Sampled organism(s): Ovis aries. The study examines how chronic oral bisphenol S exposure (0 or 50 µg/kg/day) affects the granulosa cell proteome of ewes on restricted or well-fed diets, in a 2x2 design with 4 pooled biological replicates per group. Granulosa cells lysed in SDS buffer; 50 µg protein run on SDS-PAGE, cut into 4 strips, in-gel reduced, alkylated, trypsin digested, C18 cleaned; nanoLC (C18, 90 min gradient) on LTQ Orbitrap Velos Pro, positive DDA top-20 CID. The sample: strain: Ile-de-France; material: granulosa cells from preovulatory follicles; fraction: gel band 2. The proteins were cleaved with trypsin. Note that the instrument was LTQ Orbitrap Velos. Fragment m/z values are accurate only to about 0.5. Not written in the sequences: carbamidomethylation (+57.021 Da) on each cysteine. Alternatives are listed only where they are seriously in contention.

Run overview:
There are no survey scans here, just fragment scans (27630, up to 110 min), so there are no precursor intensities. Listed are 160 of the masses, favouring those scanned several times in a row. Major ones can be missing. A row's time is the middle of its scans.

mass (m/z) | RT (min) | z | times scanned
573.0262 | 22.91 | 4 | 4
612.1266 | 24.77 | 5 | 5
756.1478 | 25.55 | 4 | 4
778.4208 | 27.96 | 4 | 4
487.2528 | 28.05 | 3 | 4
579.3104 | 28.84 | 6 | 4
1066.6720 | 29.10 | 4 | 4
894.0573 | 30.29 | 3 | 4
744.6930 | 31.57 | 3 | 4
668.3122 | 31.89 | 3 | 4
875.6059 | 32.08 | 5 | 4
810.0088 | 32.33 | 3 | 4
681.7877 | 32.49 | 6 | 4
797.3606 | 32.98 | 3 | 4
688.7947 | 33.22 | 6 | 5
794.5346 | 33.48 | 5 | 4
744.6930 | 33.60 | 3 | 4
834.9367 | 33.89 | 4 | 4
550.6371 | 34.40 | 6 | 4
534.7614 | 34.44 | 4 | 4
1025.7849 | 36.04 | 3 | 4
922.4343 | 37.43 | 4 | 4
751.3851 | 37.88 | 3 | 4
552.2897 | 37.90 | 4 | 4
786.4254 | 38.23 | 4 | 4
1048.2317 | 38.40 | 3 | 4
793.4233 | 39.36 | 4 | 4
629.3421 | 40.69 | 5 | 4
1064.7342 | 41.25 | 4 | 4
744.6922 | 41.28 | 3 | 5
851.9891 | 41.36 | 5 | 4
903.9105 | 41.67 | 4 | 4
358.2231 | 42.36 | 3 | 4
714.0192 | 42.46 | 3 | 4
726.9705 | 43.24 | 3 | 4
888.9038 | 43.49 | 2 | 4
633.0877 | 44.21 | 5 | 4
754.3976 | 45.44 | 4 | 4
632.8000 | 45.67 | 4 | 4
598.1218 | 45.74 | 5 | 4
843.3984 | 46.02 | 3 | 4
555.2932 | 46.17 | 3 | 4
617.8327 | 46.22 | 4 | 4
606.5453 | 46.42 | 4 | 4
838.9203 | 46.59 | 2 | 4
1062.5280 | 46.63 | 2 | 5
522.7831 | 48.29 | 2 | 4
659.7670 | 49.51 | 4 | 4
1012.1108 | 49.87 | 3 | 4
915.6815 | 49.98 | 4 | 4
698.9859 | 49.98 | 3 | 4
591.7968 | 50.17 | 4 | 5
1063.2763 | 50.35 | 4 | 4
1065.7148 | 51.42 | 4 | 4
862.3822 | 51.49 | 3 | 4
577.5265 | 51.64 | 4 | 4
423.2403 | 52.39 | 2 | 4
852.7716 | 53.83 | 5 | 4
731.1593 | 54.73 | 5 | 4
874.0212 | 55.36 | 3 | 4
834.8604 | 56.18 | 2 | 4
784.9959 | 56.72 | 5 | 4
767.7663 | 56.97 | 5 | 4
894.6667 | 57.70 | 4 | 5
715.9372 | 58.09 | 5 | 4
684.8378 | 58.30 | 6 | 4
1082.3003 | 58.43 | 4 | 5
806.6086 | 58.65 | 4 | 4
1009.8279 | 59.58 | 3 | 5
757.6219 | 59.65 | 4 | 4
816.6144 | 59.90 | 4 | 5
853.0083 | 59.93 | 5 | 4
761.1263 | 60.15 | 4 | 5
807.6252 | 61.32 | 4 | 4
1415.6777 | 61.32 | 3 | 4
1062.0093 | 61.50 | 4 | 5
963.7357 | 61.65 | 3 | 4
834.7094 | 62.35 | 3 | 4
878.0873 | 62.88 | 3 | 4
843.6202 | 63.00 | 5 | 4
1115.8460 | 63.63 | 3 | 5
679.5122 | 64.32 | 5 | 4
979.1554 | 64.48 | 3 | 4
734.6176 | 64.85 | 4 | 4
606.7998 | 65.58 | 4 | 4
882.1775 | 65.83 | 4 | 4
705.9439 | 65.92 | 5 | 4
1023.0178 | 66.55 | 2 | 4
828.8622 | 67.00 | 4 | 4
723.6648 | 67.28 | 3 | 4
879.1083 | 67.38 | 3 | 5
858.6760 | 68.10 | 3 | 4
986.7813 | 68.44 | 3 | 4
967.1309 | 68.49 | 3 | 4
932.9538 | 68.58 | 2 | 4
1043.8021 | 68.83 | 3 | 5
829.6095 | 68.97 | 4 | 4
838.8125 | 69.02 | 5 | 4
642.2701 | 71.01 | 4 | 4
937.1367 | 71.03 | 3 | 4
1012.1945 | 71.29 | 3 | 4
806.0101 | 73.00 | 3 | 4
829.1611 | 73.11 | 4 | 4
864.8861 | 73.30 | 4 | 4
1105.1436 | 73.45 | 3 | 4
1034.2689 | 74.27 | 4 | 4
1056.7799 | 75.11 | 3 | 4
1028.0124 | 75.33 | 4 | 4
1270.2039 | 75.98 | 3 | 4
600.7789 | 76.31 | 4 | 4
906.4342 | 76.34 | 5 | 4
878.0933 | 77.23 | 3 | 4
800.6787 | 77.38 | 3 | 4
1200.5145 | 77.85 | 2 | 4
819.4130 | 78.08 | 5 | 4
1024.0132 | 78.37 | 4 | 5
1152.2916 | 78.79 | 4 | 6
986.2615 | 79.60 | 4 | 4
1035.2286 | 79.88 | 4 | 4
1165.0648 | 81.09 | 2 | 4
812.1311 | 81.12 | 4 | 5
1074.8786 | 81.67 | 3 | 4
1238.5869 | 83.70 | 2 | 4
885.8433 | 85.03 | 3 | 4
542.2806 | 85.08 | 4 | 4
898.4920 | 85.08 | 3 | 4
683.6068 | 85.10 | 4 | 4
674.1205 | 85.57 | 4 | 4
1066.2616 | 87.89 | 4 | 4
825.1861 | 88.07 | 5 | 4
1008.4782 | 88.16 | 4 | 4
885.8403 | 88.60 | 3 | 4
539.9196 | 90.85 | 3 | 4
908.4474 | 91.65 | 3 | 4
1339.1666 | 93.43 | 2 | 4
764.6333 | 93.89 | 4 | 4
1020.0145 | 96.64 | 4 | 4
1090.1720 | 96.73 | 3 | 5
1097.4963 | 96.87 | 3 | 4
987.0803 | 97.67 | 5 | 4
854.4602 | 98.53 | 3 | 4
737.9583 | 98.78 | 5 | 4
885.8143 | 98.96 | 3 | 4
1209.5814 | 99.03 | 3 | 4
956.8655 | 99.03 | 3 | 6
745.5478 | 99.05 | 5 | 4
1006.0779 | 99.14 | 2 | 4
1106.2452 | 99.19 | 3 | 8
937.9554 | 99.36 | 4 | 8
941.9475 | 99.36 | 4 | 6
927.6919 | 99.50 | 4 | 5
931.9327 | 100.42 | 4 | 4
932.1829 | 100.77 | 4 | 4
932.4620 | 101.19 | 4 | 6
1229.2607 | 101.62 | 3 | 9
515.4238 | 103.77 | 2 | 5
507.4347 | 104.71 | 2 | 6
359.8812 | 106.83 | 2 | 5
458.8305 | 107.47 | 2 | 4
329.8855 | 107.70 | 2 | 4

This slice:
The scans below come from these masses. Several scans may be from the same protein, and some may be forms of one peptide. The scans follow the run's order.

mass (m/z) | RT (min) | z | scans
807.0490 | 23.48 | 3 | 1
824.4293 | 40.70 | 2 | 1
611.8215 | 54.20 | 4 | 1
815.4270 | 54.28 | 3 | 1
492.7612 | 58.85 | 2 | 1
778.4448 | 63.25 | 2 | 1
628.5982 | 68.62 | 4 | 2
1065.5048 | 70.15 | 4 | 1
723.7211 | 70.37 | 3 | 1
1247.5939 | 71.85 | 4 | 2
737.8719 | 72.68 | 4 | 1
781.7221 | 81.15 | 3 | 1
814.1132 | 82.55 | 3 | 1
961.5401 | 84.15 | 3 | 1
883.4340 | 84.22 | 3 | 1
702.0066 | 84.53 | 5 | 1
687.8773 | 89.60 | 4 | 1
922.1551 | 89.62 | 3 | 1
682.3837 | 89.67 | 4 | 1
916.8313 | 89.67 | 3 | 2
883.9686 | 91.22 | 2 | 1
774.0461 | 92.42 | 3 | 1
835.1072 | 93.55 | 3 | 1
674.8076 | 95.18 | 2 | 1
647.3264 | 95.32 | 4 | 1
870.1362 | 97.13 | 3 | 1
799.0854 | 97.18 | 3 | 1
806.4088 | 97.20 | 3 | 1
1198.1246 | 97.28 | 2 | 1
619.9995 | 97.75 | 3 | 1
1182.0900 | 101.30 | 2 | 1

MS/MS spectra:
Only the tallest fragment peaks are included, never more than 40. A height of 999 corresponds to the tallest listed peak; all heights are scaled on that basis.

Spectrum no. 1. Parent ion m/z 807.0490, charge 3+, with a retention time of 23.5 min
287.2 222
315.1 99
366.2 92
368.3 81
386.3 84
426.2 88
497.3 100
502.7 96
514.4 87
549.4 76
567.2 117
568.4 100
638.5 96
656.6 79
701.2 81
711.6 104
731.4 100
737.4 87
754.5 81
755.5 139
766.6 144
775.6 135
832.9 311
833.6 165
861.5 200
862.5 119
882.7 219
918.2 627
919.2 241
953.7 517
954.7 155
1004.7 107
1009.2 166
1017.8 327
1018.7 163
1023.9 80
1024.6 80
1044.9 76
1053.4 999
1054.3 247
Top hit: ASGVAQAAVDQSDSQPSEASTREK (prob. 0.90)
Source protein: Acyl-CoA dehydrogenase very long chain (ACADVL, A0AC11C2B3)
Peak annotations: 1004.7 [y9], 711.6 [y13²⁺], 775.6 [y14²⁺], 832.9 [y15²⁺], 882.7 [y16²⁺], 918.2 [y17²⁺], 953.7 [y18²⁺], 1017.8 [y19²⁺], 1053.4 [y20²⁺], 754.5 [y22³⁺], 315.1 [b4], 386.3 [b5], 514.4 [b6], 656.6 [b8], 755.5 [b9], 766.6 [y14-H2O²⁺], 1044.9 [y20-NH3²⁺], 368.3 [b5-H2O], 497.3 [b6-NH3], 737.4 [b9-H2O], 287.2 [a4]

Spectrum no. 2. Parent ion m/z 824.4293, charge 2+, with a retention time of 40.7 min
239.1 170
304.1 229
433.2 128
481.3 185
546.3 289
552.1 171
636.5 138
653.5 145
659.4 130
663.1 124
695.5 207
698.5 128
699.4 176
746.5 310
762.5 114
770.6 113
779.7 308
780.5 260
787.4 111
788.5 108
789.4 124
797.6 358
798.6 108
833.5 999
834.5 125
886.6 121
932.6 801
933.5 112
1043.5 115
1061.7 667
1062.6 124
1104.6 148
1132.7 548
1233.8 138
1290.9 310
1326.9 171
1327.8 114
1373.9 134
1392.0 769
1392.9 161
Top hit: QKTGTAEVSSILEER (prob. 0.99)
Source protein: ATP synthase subunit alpha (JEQ12_012011, A0A8N7XJ64)
Peak annotations: 304.1 [y2], 433.2 [y3], 546.3 [y4], 659.4 [y5], 746.5 [y6], 833.5 [y7], 932.6 [y8], 1061.7 [y9], 1132.7 [y10], 1233.8 [y11], 1290.9 [y12], 1392.0 [y13], 552.1 [b11²⁺], 1043.5 [y9-H2O], 239.1 [b2-H2O], 698.5 [b7-H2O], 699.4 [b7-NH3], 797.6 [b8-H2O], 1326.9 [b13-H2O], 834.5 [y7+i], 933.5 [y8+i], 1062.6 [y9+i], 1392.9 [y13+i]

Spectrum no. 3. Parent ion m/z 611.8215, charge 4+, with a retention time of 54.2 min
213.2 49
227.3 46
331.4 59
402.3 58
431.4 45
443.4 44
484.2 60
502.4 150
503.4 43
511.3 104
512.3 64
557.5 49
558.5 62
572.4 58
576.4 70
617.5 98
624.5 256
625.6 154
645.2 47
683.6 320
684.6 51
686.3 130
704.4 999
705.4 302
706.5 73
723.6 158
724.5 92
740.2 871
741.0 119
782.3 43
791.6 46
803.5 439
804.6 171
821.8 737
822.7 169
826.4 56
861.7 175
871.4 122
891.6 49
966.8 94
Top hit: SRLPGIVAEGRNDLYVSDAFHK (prob. 0.99)
Source protein: Antithrombin-III (SERPINC1, P32262)
Peak annotations: 431.4 [y3], 502.4 [y4], 617.5 [y5], 704.4 [y6], 803.5 [y7], 402.3 [y7²⁺], 966.8 [y8], 861.7 [y15²⁺], 511.3 [b5], 624.5 [b6], 723.6 [b7], 683.6 [b13²⁺], 740.2 [b14²⁺], 821.8 [b15²⁺], 871.4 [b16²⁺], 503.4 [y4+i], 705.4 [y6+i], 724.5 [b7+i], 804.6 [y7+i]

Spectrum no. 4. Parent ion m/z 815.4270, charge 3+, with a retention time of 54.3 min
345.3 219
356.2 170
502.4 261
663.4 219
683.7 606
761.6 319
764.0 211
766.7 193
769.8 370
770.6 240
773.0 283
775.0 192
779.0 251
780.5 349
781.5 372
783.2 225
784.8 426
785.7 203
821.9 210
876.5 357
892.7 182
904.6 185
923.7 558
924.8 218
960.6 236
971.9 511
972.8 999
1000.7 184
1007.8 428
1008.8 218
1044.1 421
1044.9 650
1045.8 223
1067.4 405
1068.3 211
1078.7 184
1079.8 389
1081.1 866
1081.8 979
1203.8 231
The same neutral mass as scan 3, at another charge and at about the same time. The peaks in common include scan 3's b13²⁺, b15²⁺ and y4.
Top hit: SRLPGIVAEGRNDLYVSDAFHK (prob. 0.90)
Source protein: Antithrombin-III (SERPINC1, P32262)
Peak annotations: 502.4 [y4], 1079.8 [y9], 761.6 [y13²⁺], 1044.9 [y19²⁺], 923.7 [b9], 683.7 [b13²⁺], 821.9 [b15²⁺], 971.9 [b18²⁺], 1007.8 [b19²⁺], 1081.1 [b20²⁺], 924.8 [b9+i]

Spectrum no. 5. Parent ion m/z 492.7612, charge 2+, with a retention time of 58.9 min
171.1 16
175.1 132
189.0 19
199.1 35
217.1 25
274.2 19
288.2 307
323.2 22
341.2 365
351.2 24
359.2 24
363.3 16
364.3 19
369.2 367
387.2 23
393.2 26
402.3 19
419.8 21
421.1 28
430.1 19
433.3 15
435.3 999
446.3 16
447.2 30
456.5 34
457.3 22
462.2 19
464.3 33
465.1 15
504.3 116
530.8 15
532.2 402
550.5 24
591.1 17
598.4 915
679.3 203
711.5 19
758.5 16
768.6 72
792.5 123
Top hit: none found

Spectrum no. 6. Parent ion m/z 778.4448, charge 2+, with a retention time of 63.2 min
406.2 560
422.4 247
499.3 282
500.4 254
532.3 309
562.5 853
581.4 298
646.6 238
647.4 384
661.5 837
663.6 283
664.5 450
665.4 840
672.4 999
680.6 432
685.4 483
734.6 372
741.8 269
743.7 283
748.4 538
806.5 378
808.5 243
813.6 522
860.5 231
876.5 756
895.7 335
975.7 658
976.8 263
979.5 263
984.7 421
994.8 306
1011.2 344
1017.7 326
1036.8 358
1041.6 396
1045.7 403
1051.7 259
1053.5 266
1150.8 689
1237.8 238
Top hit: VLPSAIVQSVGVSSGR (prob. 0.99)
Source protein: Apoptosis inducing factor mitochondria associated 1 (AIFM1, A0AC11C3B8)
Peak annotations: 406.2 [y4], 562.5 [y6], 661.5 [y7], 748.4 [y8], 876.5 [y9], 975.7 [y10], 581.4 [b6], 680.6 [b7], 808.5 [b8], 895.7 [b9], 994.8 [b10], 1051.7 [b11], 1150.8 [b12], 1237.8 [b13], 663.6 [y14-H2O²⁺], 976.8 [y10+i]

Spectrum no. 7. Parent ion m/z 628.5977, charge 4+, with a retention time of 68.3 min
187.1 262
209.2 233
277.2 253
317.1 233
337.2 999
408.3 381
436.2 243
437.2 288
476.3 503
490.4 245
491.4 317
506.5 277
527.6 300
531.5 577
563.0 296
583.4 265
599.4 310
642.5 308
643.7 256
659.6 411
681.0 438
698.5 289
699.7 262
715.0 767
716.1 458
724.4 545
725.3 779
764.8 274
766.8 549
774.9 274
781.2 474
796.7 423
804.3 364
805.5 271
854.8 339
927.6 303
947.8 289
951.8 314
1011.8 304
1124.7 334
Top hit: ITKFENAFLSHVISQHQTLLGK (prob. 0.75); or ITKFENAFLSHVISQHQALLSK (prob. 0.25)
Source protein: ATP synthase subunit alpha (JEQ12_012011, A0A8N7XJ64), if the peptide is right
Peak annotations, assuming the first: 317.1 [y3], 531.5 [y5], 659.6 [y6], 796.7 [y7], 506.5 [y9²⁺], 1124.7 [y10], 563.0 [y10²⁺], 681.0 [y12²⁺], 781.2 [y14²⁺], 854.8 [y15²⁺], 766.8 [y20³⁺], 490.4 [b4], 951.8 [b8], 476.3 [b8²⁺], 1011.8 [y9 or y18²⁺]

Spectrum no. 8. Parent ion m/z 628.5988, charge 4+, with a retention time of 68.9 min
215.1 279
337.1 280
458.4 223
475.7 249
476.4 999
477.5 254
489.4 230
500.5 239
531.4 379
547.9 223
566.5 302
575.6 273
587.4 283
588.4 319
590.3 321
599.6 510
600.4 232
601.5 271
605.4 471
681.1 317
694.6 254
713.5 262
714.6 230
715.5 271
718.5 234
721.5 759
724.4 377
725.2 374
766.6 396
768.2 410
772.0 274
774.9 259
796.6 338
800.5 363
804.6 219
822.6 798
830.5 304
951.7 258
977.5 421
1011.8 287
Top hit: ITKFENAFLSHVISQHQTLLGK (prob. 0.45); or ITKFENAFLSHVISQHQALLSK (prob. 0.45)
Source protein: ATP synthase subunit alpha (JEQ12_012011, A0A8N7XJ64), if the peptide is right
Peak annotations, assuming the first: 531.4 [y5], 796.6 [y7], 681.1 [y12²⁺], 724.4 [y13²⁺], 766.6 [y20³⁺], 800.5 [y21³⁺], 215.1 [b2], 804.6 [b7], 951.7 [b8], 476.4 [b8²⁺], 694.6 [b12²⁺], 601.5 [b5-H2O], 715.5 [b6-H2O or y13-H2O²⁺], 1011.8 [y9 or y18²⁺]

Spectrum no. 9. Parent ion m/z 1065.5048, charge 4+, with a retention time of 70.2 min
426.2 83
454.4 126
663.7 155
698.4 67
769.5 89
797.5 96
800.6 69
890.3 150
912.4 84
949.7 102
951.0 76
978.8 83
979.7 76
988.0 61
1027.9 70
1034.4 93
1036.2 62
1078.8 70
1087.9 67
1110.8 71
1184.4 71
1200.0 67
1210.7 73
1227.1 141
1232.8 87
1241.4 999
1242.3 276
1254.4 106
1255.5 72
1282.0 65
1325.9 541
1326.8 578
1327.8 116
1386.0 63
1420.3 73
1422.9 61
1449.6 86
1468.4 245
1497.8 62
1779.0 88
Top hit: no confident match

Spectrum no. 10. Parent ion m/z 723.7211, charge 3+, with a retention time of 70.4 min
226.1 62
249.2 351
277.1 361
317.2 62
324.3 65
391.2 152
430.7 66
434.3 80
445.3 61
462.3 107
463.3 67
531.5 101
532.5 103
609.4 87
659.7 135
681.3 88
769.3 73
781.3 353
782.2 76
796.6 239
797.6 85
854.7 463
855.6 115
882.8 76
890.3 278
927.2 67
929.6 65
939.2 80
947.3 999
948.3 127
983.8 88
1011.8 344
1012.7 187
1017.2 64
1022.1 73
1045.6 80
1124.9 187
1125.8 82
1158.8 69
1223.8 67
Top hit: FENAFLSHVISQHQTLLGK (prob. 0.85); or FENAFLSHVISQHQALLSK (prob. 0.10)
Source protein: ATP synthase subunit alpha (JEQ12_012011, A0A8N7XJ64)
Peak annotations, assuming the first: 317.2 [y3], 430.7 [y4], 531.5 [y5], 659.7 [y6], 796.6 [y7], 1124.9 [y10], 1223.8 [y11], 681.3 [y12²⁺], 781.3 [y14²⁺], 854.7 [y15²⁺], 890.3 [y16²⁺], 947.3 [y17²⁺], 277.1 [b2], 391.2 [b3], 462.3 [b4], 609.4 [b5], 1045.6 [b9], 1158.8 [b10], 927.2 [b16²⁺], 983.8 [b17²⁺], 445.3 [b4-NH3], 929.6 [b8-NH3], 249.2 [a2], 434.3 [a4], 1011.8 [y9 or y18²⁺], 797.6 [y7+i], 1125.8 [y10+i]

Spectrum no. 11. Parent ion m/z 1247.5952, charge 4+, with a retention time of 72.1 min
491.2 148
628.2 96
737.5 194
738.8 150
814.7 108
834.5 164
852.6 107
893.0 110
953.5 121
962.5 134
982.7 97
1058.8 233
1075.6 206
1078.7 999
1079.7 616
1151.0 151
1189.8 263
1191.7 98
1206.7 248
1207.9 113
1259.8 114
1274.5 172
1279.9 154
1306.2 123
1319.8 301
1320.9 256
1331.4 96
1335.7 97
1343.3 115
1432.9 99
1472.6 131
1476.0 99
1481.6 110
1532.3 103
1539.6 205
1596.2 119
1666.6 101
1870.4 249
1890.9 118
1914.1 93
Top hit: no reliable match

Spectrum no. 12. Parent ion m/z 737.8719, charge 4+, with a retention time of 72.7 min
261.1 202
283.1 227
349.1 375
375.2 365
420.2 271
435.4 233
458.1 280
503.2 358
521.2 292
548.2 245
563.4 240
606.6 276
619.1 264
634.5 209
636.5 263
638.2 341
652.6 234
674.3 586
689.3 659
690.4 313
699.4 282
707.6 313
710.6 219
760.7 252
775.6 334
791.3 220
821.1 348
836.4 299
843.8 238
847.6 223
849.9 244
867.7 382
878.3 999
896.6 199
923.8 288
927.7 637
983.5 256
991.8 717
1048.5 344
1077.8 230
Top hit: YGQATGEFLQVGGIHVVYDISRNPGDR (prob. 0.99)
Source protein: 5'-nucleotidase ecto (NT5E, A0AC11AXC4)
Peak annotations: 458.1 [y8²⁺], 821.1 [y14²⁺], 849.9 [y15²⁺], 878.3 [y16²⁺], 927.7 [y17²⁺], 619.1 [y17³⁺], 991.8 [y18²⁺], 1048.5 [y19²⁺], 699.4 [y19³⁺], 791.3 [y21³⁺], 843.8 [y23³⁺], 867.7 [y24³⁺], 349.1 [b3], 420.2 [b4], 521.2 [b5], 896.6 [y8-H2O], 503.2 [b5-H2O], 689.3 [b7-H2O], 836.4 [b8-H2O], 690.4 [b7-H2O+i]

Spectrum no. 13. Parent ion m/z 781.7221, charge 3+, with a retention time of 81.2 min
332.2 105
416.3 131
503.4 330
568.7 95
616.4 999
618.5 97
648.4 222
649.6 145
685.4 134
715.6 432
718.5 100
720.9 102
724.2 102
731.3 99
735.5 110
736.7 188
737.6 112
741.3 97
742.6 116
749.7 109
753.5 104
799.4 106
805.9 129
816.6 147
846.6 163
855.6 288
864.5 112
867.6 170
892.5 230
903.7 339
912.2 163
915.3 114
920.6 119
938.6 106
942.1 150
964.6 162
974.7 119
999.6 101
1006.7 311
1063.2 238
Top hit: AFLEVNEEGSEAAASTVISIAGR with a sodium ion in place of a proton (+21.982 Da); the site is not settled (prob. 0.90)
Source protein: Antithrombin-III (SERPINC1, P32262)
Peak annotations: 416.3 [y4], 503.4 [y5], 616.4 [y6], 715.6 [y7], 816.6 [y8], 903.7 [y9], 974.7 [y10], 892.5 [y18²⁺], 942.1 [y19²⁺], 1006.7 [y20²⁺], 1063.2 [y21²⁺], 332.2 [b3], 685.4 [b13²⁺], 720.9 [b14²⁺], 864.5 [b17²⁺], 964.6 [b19²⁺], 805.9 [b16-H2O²⁺], 855.6 [b17-H2O²⁺], 912.2 [b18-H2O²⁺]

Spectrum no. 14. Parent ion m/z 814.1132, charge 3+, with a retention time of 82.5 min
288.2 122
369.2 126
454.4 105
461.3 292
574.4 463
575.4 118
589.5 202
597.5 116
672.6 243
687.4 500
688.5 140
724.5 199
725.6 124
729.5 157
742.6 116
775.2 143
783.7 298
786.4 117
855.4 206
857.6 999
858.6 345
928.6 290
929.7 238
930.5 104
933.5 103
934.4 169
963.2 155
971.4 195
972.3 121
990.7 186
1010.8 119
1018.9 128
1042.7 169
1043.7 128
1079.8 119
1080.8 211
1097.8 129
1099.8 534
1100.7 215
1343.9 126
Top hit: ELSGLGNALKNPFGNAGLLLGEAGK (prob. 0.99)
Source protein: Acyl-CoA dehydrogenase very long chain (ACADVL, A0AC11C2B3)
Peak annotations: 461.3 [y5], 574.4 [y6], 687.4 [y7], 857.6 [y9], 928.6 [y10], 1042.7 [y11], 1343.9 [y14], 672.6 [y14²⁺], 729.5 [y15²⁺], 971.4 [y20²⁺], 1099.8 [y23²⁺], 855.4 [b9], 1097.8 [b11], 934.4 [b19²⁺], 990.7 [b20²⁺], 369.2 [b4-H2O], 724.5 [b8-H2O], 575.4 [y6+i], 688.5 [y7+i], 858.6 [y9+i], 1043.7 [y11+i]

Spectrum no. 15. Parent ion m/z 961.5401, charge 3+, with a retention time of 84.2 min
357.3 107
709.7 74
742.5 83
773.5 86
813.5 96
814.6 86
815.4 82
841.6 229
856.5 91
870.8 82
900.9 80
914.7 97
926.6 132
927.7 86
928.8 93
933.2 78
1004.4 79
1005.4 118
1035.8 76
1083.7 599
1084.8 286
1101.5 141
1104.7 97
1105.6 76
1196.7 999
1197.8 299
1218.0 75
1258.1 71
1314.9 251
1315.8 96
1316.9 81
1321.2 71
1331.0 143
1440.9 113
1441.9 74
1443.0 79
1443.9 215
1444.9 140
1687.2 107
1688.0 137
Top hit: RVAEGTQVLELPFKGDDITMVLILPK (prob. 0.99)
Source protein: Antithrombin-III (SERPINC1, P32262)
Peak annotations: 357.3 [y3], 914.7 [y8], 1314.9 [y12], 1443.0 [y13], 1687.2 [y15], 900.9 [y16²⁺], 742.5 [b7], 841.6 [b8], 1083.7 [b10], 1196.7 [b11], 1440.9 [b13], 928.8 [b17²⁺], 1035.8 [b19²⁺], 1101.5 [b20²⁺], 926.6 [a9], 813.5 [b15²⁺ or y7], 1084.8 [b10+i], 1197.8 [b11+i], 1315.8 [y12+i], 1441.9 [b13+i], 1688.0 [y15+i]

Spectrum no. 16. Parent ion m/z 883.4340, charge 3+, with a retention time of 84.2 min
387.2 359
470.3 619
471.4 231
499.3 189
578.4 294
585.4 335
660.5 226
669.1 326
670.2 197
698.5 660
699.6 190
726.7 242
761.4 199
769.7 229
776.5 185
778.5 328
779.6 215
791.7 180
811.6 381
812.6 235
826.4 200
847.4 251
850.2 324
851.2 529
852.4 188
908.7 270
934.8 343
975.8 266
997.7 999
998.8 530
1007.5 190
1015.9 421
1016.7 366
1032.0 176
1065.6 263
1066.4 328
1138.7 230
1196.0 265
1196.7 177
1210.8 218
Top hit: YDAM[+15.9949]ALGNHEFDNGVEGLIDPLLK at M+1 (prob. 0.65); or YDAM[+15.9949]ALGNHEFDN[+0.9840]GVEGLIDPLLK (prob. 0.20)
Source protein: 5'-nucleotidase ecto (NT5E, A0AC11AXC4)
Peak annotations, assuming the first: 470.3 [y4], 585.4 [y5], 698.5 [y6], 811.6 [y7], 997.7 [y9], 499.3 [y9²⁺], 776.5 [b14²⁺], 1032.0 [b19²⁺], 975.8 [b18²⁺ or y18-NH3²⁺], 471.4 [y4+i], 699.6 [y6+i], 812.6 [y7+i], 998.8 [y9+i]

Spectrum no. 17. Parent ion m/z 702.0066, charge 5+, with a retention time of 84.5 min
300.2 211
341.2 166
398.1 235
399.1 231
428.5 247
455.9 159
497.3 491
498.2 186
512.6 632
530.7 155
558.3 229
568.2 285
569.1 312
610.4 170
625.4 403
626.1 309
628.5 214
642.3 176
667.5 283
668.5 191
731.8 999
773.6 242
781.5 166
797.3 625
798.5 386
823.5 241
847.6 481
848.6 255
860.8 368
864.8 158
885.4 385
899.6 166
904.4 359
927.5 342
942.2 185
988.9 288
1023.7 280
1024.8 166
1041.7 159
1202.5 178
Top hit: VAEGTQVLELPFKGDDITMVLILPKLEKPLAK (prob. 0.90)
Source protein: Antithrombin-III (SERPINC1, P32262)
Peak annotations: 1023.7 [y9], 512.6 [y9²⁺], 569.1 [y10²⁺], 625.4 [y11²⁺], 797.3 [y14²⁺], 847.6 [y15²⁺], 904.4 [y16²⁺], 860.8 [y23³⁺], 300.2 [b3], 927.5 [b9], 568.2 [b6-H2O], 558.3 [a6], 667.5 [y6-H2O or b7-H2O], 781.5 [y7-NH3 or b8-NH3], 1024.8 [y9+i]

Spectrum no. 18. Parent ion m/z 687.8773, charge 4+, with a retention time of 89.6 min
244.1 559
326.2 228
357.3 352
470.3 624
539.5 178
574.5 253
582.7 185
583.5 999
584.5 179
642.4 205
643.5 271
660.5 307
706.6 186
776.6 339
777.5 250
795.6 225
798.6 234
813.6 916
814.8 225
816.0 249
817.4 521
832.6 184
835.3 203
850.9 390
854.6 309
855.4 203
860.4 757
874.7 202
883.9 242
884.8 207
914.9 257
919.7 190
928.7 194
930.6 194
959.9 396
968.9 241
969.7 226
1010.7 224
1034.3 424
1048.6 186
Against scan 15, the neutral mass is about 134.12 Da lighter. Shared peaks include scan 15's y3 and y8. Shifted by that mass, divided by the ion's charge: scan 15's b19²⁺ to 968.9 (b18²⁺ here), b20²⁺ to 1034.3 (b19²⁺ here).
Top hit: VAEGTQVLELPFKGDDITMVLILPK and a sodium ion in place of a proton (+21.982 Da), position not fixed by the fragments (prob. 0.90)
Source protein: Antithrombin-III (SERPINC1, P32262)
Peak annotations: 244.1 [y2], 357.3 [y3], 470.3 [y4], 583.5 [y5], 813.6 [y7], 914.9 [y8], 817.4 [y22³⁺], 860.4 [y23³⁺], 798.6 [b8], 968.9 [b18²⁺], 1034.3 [b19²⁺], 795.6 [y7-H2O], 1010.7 [y9-NH3], 584.5 [y5+i], 814.8 [y7+i]

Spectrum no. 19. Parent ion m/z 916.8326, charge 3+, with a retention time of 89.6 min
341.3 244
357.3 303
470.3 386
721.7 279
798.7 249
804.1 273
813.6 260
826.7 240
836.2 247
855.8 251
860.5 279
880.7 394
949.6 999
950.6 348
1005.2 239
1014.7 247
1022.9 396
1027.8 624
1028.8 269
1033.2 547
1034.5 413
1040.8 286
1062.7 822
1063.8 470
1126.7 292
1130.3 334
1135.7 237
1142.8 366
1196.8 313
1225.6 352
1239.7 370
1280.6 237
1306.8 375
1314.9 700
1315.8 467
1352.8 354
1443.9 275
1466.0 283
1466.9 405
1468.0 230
Same neutral mass as scan 18, at another charge and at about the same time. A modification may sit on another residue here, which would move the fragments between the two sites. Shared peaks include scan 18's y4, y7 and y23³⁺.
Top hit: VAEGTQVLELPFKGDDITMVLILPK plus a sodium ion in place of a proton (+21.982 Da), site not determined (prob. 0.90)
Source protein: Antithrombin-III (SERPINC1, P32262)
Peak annotations: 470.3 [y4], 813.6 [y7], 1027.8 [y9], 1142.8 [y10], 1314.9 [y12], 1225.6 [y22²⁺], 860.5 [y23³⁺], 357.3 [b4], 949.6 [b9], 1062.7 [b10], 1306.8 [b12], 804.1 [b15²⁺], 1196.8 [y21²⁺ or b22²⁺], 950.6 [b9+i], 1028.8 [y9+i], 1063.8 [b10+i], 1315.8 [y12+i]

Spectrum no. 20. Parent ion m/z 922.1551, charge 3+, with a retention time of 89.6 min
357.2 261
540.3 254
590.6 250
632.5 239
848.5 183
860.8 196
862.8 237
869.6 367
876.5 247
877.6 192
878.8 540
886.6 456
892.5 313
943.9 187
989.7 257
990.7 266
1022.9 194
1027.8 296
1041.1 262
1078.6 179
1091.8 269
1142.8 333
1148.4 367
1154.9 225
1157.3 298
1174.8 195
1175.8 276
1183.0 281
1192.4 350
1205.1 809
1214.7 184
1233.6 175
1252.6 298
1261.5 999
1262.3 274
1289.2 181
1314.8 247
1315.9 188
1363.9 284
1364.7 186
Relative to scan 19, this peptide measures about 15.97 Da heavier. The peaks in common include scan 19's y9, y10 and y12. Shifted by that mass, divided by the ion's charge: that scan's b10 to 1078.6, y22²⁺ to 1233.6.
Top hit: VAEGTQVLELPFKGDDITMVLILPK, carrying a calcium ion in place of two protons (+37.947 Da) at an undetermined site (prob. 0.90)
Source protein: Antithrombin-III (SERPINC1, P32262)
Peak annotations: 1027.8 [y9], 1142.8 [y10], 1314.8 [y12], 1041.1 [y18²⁺], 1233.6 [y22²⁺], 1078.6 [b10], 1175.8 [b11], 869.6 [b16²⁺], 1091.8 [b20²⁺], 1148.4 [b21²⁺], 1261.5 [b23²⁺], 357.2 [y3 or b4], 1205.1 [y21²⁺ or b22²⁺], 1252.6 [b23-H2O²⁺ or b23-NH3²⁺], 1315.9 [y12+i]

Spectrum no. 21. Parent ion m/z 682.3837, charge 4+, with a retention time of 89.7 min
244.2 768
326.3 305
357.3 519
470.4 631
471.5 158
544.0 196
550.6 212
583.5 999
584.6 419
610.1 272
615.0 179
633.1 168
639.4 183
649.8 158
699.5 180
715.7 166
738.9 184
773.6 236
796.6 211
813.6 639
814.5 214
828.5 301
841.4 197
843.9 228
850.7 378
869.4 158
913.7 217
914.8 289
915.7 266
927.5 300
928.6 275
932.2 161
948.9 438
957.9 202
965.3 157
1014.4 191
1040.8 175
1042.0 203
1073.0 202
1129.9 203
Against scan 19, this peptide measures about 21.97 Da lighter. Recurring here: scan 19's y4 and y7. Moved by the same mass: scan 19's b9 to 927.5.
Top hit: VAEGTQVLELPFKGDDITMVLILPK (prob. 0.90)
Source protein: Antithrombin-III (SERPINC1, P32262)
Peak annotations: 244.2 [y2], 357.3 [y3], 470.4 [y4], 583.5 [y5], 813.6 [y7], 843.9 [y15²⁺], 965.3 [y17²⁺], 927.5 [b9], 850.7 [b16²⁺], 957.9 [b18²⁺], 1073.0 [b20²⁺], 841.4 [b16-H2O²⁺], 471.5 [y4+i], 584.6 [y5+i], 814.5 [y7+i]

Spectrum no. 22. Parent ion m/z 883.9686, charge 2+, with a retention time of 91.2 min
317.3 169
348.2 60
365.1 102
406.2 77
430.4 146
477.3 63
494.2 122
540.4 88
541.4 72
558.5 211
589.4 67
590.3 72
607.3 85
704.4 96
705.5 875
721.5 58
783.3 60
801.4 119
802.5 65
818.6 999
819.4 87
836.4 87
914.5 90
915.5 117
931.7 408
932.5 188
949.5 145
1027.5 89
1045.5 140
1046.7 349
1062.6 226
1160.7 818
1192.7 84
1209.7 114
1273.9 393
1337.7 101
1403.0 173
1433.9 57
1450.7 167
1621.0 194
Top hit: M[+15.9949]MTRENGILQLFVAK (prob. 0.25); or KMSFLNDLTVTR[+14.0157]DGR (prob. 0.20); or KMSFLNDLTVTRD[+14.0157]GR (prob. 0.15)
Peak annotations, assuming the first: 317.3 [y3], 705.5 [y6], 818.6 [y7], 931.7 [y8], 836.4 [b7], 949.5 [b8], 1062.6 [b9], 1450.7 [b12], 1621.0 [b14], 914.5 [y8-NH3], 1045.5 [b9-NH3], 1433.9 [b12-NH3], 819.4 [y7+i]

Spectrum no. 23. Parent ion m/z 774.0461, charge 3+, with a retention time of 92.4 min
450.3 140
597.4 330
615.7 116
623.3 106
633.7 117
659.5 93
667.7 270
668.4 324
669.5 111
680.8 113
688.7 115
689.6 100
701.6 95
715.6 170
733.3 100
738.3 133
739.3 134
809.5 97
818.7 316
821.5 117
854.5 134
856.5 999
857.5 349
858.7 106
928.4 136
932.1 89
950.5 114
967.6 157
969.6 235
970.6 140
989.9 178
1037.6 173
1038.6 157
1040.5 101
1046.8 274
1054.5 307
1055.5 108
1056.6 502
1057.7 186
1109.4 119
Top hit: no confident match

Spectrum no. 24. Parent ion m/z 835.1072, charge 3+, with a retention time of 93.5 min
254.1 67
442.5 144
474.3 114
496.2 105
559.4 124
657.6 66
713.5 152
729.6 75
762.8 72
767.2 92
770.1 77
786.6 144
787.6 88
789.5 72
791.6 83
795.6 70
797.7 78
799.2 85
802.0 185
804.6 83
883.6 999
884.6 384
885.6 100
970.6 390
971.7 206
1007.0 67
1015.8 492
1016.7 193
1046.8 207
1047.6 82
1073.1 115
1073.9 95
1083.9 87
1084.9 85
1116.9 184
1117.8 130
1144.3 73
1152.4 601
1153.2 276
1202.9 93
Top hit: VTASDPLEALGSEGALSPGGLASLLR and a sodium ion in place of a proton (+21.982 Da), position not fixed by the fragments (prob. 0.40)
Source protein: C4a anaphylatoxin (JEQ12_010475, A0A836CVH6), if the peptide is right
Peak annotations: 559.4 [y5], 729.6 [y7], 786.6 [y8], 883.6 [y9], 442.5 [y9²⁺], 970.6 [y10], 1015.8 [y21²⁺], 1073.1 [y22²⁺], 1116.9 [y23²⁺], 1152.4 [y24²⁺], 1202.9 [y25²⁺], 474.3 [b5], 254.1 [b3-H2O], 802.0 [b17-H2O²⁺], 787.6 [y8+i], 884.6 [y9+i], 971.7 [y10+i]

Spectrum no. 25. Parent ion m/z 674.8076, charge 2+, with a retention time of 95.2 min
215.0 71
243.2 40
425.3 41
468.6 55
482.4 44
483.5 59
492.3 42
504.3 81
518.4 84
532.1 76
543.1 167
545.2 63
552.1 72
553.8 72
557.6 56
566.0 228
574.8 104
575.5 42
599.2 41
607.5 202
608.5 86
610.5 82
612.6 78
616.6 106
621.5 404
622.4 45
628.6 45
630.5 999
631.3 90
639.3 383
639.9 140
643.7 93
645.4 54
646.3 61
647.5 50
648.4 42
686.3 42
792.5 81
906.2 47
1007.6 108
Top hit: EIVTNFLAGFEA plus a calcium ion in place of two protons (+37.947 Da), site not determined (prob. 0.40)
Source protein: ATP synthase subunit alpha (JEQ12_012011, A0A8N7XJ64), if the peptide is right
Peak annotations: 532.1 [y5], 645.4 [y6], 792.5 [y7], 1007.6 [y9], 243.2 [b2], 557.6 [b5], 425.3 [b4-H2O], 686.3 [b6-H2O]

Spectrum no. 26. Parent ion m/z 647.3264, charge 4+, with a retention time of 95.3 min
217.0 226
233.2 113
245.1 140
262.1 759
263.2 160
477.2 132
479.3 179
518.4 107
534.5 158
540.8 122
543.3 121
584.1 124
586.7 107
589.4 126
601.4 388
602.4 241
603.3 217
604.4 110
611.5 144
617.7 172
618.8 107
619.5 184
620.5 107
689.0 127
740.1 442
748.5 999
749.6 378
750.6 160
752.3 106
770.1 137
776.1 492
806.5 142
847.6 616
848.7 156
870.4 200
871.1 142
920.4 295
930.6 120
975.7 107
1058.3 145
Top hit: LQLHQQGLAPEEDNLNEIFLVK and a calcium ion in place of two protons (+37.947 Da), position not fixed by the fragments (prob. 0.40)
Source protein: Zinc finger homeobox 4 (ZFHX4, A0AC11BUL4), if the peptide is right
Peak annotations: 619.5 [y5], 975.7 [y8], 806.5 [b14²⁺], 601.4 [y5-H2O], 748.5 [y6 or b6], 920.4 [y16²⁺ or b16²⁺]

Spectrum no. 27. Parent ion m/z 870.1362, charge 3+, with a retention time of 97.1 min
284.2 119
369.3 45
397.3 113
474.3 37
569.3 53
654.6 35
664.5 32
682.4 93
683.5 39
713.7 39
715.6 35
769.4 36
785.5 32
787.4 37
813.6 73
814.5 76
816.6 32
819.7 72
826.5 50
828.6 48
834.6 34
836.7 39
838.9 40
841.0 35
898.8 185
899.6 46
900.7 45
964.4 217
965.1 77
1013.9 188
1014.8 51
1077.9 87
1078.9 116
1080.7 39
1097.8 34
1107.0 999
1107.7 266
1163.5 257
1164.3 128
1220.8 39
Top hit: GLLIGEVMSAVLSEEGIDSLTHLPK (prob. 0.90)
Source protein: Complement C5 (C5, A0AC11CZJ3)
Peak annotations: 1080.7 [y10], 819.7 [y15²⁺], 964.4 [y18²⁺], 1013.9 [y19²⁺], 1077.9 [y20²⁺], 1107.0 [y21²⁺], 1163.5 [y22²⁺], 284.2 [b3], 397.3 [b4], 682.4 [b7], 664.5 [b7-H2O], 841.0 [b17-H2O²⁺], 785.5 [a8], 898.8 [y17²⁺ or b18-H2O²⁺], 683.5 [b7+i]

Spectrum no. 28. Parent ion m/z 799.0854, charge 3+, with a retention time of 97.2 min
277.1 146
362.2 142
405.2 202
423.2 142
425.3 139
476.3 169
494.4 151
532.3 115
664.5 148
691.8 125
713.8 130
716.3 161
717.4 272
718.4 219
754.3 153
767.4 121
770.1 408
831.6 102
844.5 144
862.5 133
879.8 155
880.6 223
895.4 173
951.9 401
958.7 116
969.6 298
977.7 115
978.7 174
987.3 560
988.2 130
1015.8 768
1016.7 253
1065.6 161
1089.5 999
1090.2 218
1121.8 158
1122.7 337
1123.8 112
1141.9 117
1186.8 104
Top hit: ISEEADAKLKEIVTNFLAGFEA (prob. 0.99)
Source protein: ATP synthase subunit alpha (JEQ12_012011, A0A8N7XJ64)
Peak annotations: 423.2 [y4], 494.4 [y5], 754.3 [y7], 969.6 [y9], 1141.9 [y21²⁺], 716.3 [b7], 844.5 [b8], 664.5 [b12²⁺], 713.8 [b13²⁺], 895.4 [b16²⁺], 951.9 [b17²⁺], 987.3 [b18²⁺], 1015.8 [b19²⁺], 1089.5 [b20²⁺], 405.2 [y4-H2O], 831.6 [y15-H2O²⁺]

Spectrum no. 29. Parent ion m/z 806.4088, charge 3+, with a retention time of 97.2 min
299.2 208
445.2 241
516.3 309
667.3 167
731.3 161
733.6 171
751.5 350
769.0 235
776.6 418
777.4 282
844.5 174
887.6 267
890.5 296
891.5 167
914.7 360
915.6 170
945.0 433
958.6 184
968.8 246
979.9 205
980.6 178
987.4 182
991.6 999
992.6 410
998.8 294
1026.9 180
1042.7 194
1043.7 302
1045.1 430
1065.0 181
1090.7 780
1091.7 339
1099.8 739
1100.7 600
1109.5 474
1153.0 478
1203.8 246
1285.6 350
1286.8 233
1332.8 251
Against scan 28, this peptide measures about 21.97 Da heavier. The peaks in common include scan 28's b8 and b18²⁺. Shifted by that mass, divided by the ion's charge: scan 28's y4 to 445.2, y5 to 516.3, y7 to 776.6, y9 to 991.6, y21²⁺ to 1153.0.
Top hit: ISEEADAKLKEIVTNFLAGFEA, carrying a sodium ion in place of a proton (+21.982 Da) at an undetermined site (prob. 0.90)
Source protein: ATP synthase subunit alpha (JEQ12_012011, A0A8N7XJ64)
Peak annotations: 445.2 [y4], 516.3 [y5], 776.6 [y7], 890.5 [y8], 991.6 [y9], 1090.7 [y10], 1203.8 [y11], 1332.8 [y12], 731.3 [y13²⁺], 979.9 [y18²⁺], 1109.5 [y20²⁺], 1153.0 [y21²⁺], 769.0 [y21³⁺], 844.5 [b8], 987.4 [b18²⁺], 891.5 [y8+i], 992.6 [y9+i], 1091.7 [y10+i]

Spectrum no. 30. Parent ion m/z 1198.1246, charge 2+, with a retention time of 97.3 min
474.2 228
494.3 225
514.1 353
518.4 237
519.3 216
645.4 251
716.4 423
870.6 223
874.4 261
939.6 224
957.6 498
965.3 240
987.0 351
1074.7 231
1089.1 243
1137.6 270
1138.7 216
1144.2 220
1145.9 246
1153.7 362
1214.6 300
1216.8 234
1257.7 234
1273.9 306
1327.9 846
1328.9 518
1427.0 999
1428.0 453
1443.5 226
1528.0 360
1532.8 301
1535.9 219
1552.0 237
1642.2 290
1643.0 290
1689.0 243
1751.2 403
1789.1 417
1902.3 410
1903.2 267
Top hit: ISEEADAKLKEIVTNFLAGFEA (prob. 0.99)
Source protein: ATP synthase subunit alpha (JEQ12_012011, A0A8N7XJ64)
Peak annotations: 494.3 [y5], 1552.0 [y14], 1751.2 [y16], 645.4 [b6], 716.4 [b7], 957.6 [b9], 1214.6 [b11], 1327.9 [b12], 1427.0 [b13], 1528.0 [b14], 1642.2 [b15], 1789.1 [b16], 1902.3 [b17], 1153.7 [b21²⁺], 939.6 [b9-H2O], 1328.9 [b12+i], 1428.0 [b13+i], 1903.2 [b17+i]

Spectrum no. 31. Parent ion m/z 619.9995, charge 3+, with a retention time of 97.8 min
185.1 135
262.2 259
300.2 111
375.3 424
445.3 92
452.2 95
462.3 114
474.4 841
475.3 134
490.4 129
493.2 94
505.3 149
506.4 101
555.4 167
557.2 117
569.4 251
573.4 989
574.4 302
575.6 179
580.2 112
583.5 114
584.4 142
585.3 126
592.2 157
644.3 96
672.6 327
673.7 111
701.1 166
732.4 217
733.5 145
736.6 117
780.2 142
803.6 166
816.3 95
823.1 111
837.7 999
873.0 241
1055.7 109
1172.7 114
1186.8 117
Top hit: LADSAIDLYAMVVVLSR, carrying a sodium ion in place of a proton (+21.982 Da) at an undetermined site (prob. 0.90)
Source protein: Acyl-CoA dehydrogenase very long chain (ACADVL, A0AC11C2B3)
Peak annotations: 262.2 [y2], 375.3 [y3], 474.4 [y4], 573.4 [y5], 672.6 [y6], 803.6 [y7], 644.3 [y11²⁺], 701.1 [y12²⁺], 736.6 [y13²⁺], 780.2 [y14²⁺], 837.7 [y15²⁺], 873.0 [y16²⁺], 300.2 [b3], 1055.7 [b10], 555.4 [y5-H2O], 475.3 [y4+i], 574.4 [y5+i], 673.7 [y6+i]

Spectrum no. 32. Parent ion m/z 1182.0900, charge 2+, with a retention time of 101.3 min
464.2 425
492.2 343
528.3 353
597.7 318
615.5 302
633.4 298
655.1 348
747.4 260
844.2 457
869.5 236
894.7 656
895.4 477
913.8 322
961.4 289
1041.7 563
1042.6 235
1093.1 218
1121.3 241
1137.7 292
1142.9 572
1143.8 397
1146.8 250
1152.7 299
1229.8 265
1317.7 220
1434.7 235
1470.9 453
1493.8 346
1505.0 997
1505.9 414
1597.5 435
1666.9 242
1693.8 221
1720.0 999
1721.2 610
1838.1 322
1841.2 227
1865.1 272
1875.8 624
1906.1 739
Top hit: unassigned

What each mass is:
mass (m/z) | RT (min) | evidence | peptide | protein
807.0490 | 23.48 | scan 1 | ASGVAQAAVDQSDSQPSEASTREK | ACADVL
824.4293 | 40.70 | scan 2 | QKTGTAEVSSILEER | ATP synthase subunit alpha (A0A8N7XJ64)
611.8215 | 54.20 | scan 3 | SRLPGIVAEGRNDLYVSDAFHK | SERPINC1
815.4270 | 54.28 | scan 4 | SRLPGIVAEGRNDLYVSDAFHK | SERPINC1
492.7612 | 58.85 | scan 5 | unassigned | -
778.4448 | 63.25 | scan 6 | VLPSAIVQSVGVSSGR | AIFM1
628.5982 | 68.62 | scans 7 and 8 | ITKFENAFLSHVISQHQTLLGK (uncertain) | ATP synthase subunit alpha (A0A8N7XJ64), if the peptide is right
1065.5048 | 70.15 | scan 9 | unassigned | -
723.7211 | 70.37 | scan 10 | FENAFLSHVISQHQTLLGK | ATP synthase subunit alpha (A0A8N7XJ64)
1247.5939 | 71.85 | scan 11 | unassigned | -
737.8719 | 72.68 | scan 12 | YGQATGEFLQVGGIHVVYDISRNPGDR | NT5E
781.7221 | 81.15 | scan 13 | AFLEVNEEGSEAAASTVISIAGR with a sodium ion in place of a proton (+21.982 Da) (unlocalised) | SERPINC1
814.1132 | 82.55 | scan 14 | ELSGLGNALKNPFGNAGLLLGEAGK | ACADVL
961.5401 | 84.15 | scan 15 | RVAEGTQVLELPFKGDDITMVLILPK | SERPINC1
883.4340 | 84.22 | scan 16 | YDAM[+15.9949]ALGNHEFDNGVEGLIDPLLK at M+1 (uncertain) | NT5E
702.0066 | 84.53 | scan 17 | VAEGTQVLELPFKGDDITMVLILPKLEKPLAK | SERPINC1
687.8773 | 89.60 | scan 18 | VAEGTQVLELPFKGDDITMVLILPK with a sodium ion in place of a proton (+21.982 Da) (unlocalised) | SERPINC1
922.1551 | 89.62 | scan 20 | VAEGTQVLELPFKGDDITMVLILPK with a calcium ion in place of two protons (+37.947 Da) (unlocalised) | SERPINC1
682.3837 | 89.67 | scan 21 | VAEGTQVLELPFKGDDITMVLILPK | SERPINC1
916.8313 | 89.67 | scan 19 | VAEGTQVLELPFKGDDITMVLILPK + a sodium ion in place of a proton (+21.982 Da) (site open) | SERPINC1
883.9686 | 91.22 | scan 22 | M[+15.9949]MTRENGILQLFVAK (only a guess) | -
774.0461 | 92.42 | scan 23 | unassigned | -
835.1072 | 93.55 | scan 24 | VTASDPLEALGSEGALSPGGLASLLR, carrying a sodium ion in place of a proton (+21.982 Da) at an undetermined site (only a guess) | C4a anaphylatoxin (A0A836CVH6), if the peptide is right
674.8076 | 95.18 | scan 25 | EIVTNFLAGFEA + a calcium ion in place of two protons (+37.947 Da) (site open) (only a guess) | ATP synthase subunit alpha (A0A8N7XJ64), if the peptide is right
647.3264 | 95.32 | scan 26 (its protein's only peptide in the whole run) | LQLHQQGLAPEEDNLNEIFLVK with a calcium ion in place of two protons (+37.947 Da) (unlocalised) (only a guess) | ZFHX4, if the peptide is right (rests on one peptide)
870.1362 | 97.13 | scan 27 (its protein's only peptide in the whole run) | GLLIGEVMSAVLSEEGIDSLTHLPK | Complement C5 (A0AC11CZJ3) (rests on one peptide)
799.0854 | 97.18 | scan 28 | ISEEADAKLKEIVTNFLAGFEA | ATP synthase subunit alpha (A0A8N7XJ64)
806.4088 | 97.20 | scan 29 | ISEEADAKLKEIVTNFLAGFEA plus a sodium ion in place of a proton (+21.982 Da), site not determined | ATP synthase subunit alpha (A0A8N7XJ64)
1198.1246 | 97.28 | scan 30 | ISEEADAKLKEIVTNFLAGFEA | ATP synthase subunit alpha (A0A8N7XJ64)
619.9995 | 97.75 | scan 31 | LADSAIDLYAMVVVLSR with a sodium ion in place of a proton (+21.982 Da); the site is not settled | ACADVL
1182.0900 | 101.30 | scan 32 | unassigned | -

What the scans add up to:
- Scans 1, 14 and 31: 3 peptides of Acyl-CoA dehydrogenase very long chain (ACADVL, A0AC11C2B3). These scans cover residues 63-86, 505-529 and 590-606 of its 677 residues.
- Scans 2, 10, 28, 29 and 30: 3 peptides of ATP synthase subunit alpha (JEQ12_012011, A0A8N7XJ64). These scans cover residues 44-58, 507-525 and 532-553 of its 553 residues. Scans 7, 8 and 25 may belong here too.
- Scans 3, 4, 13, 15, 17, 18, 19, 20 and 21: 5 peptides of Antithrombin-III (SERPINC1, P32262). These scans cover residues 295-327 and 382-426 of its 465 residues.
- Scans 12 and 16: 2 peptides of 5'-nucleotidase ecto (NT5E, A0AC11AXC4). These scans cover residues 110-133 and 442-468 of its 574 residues.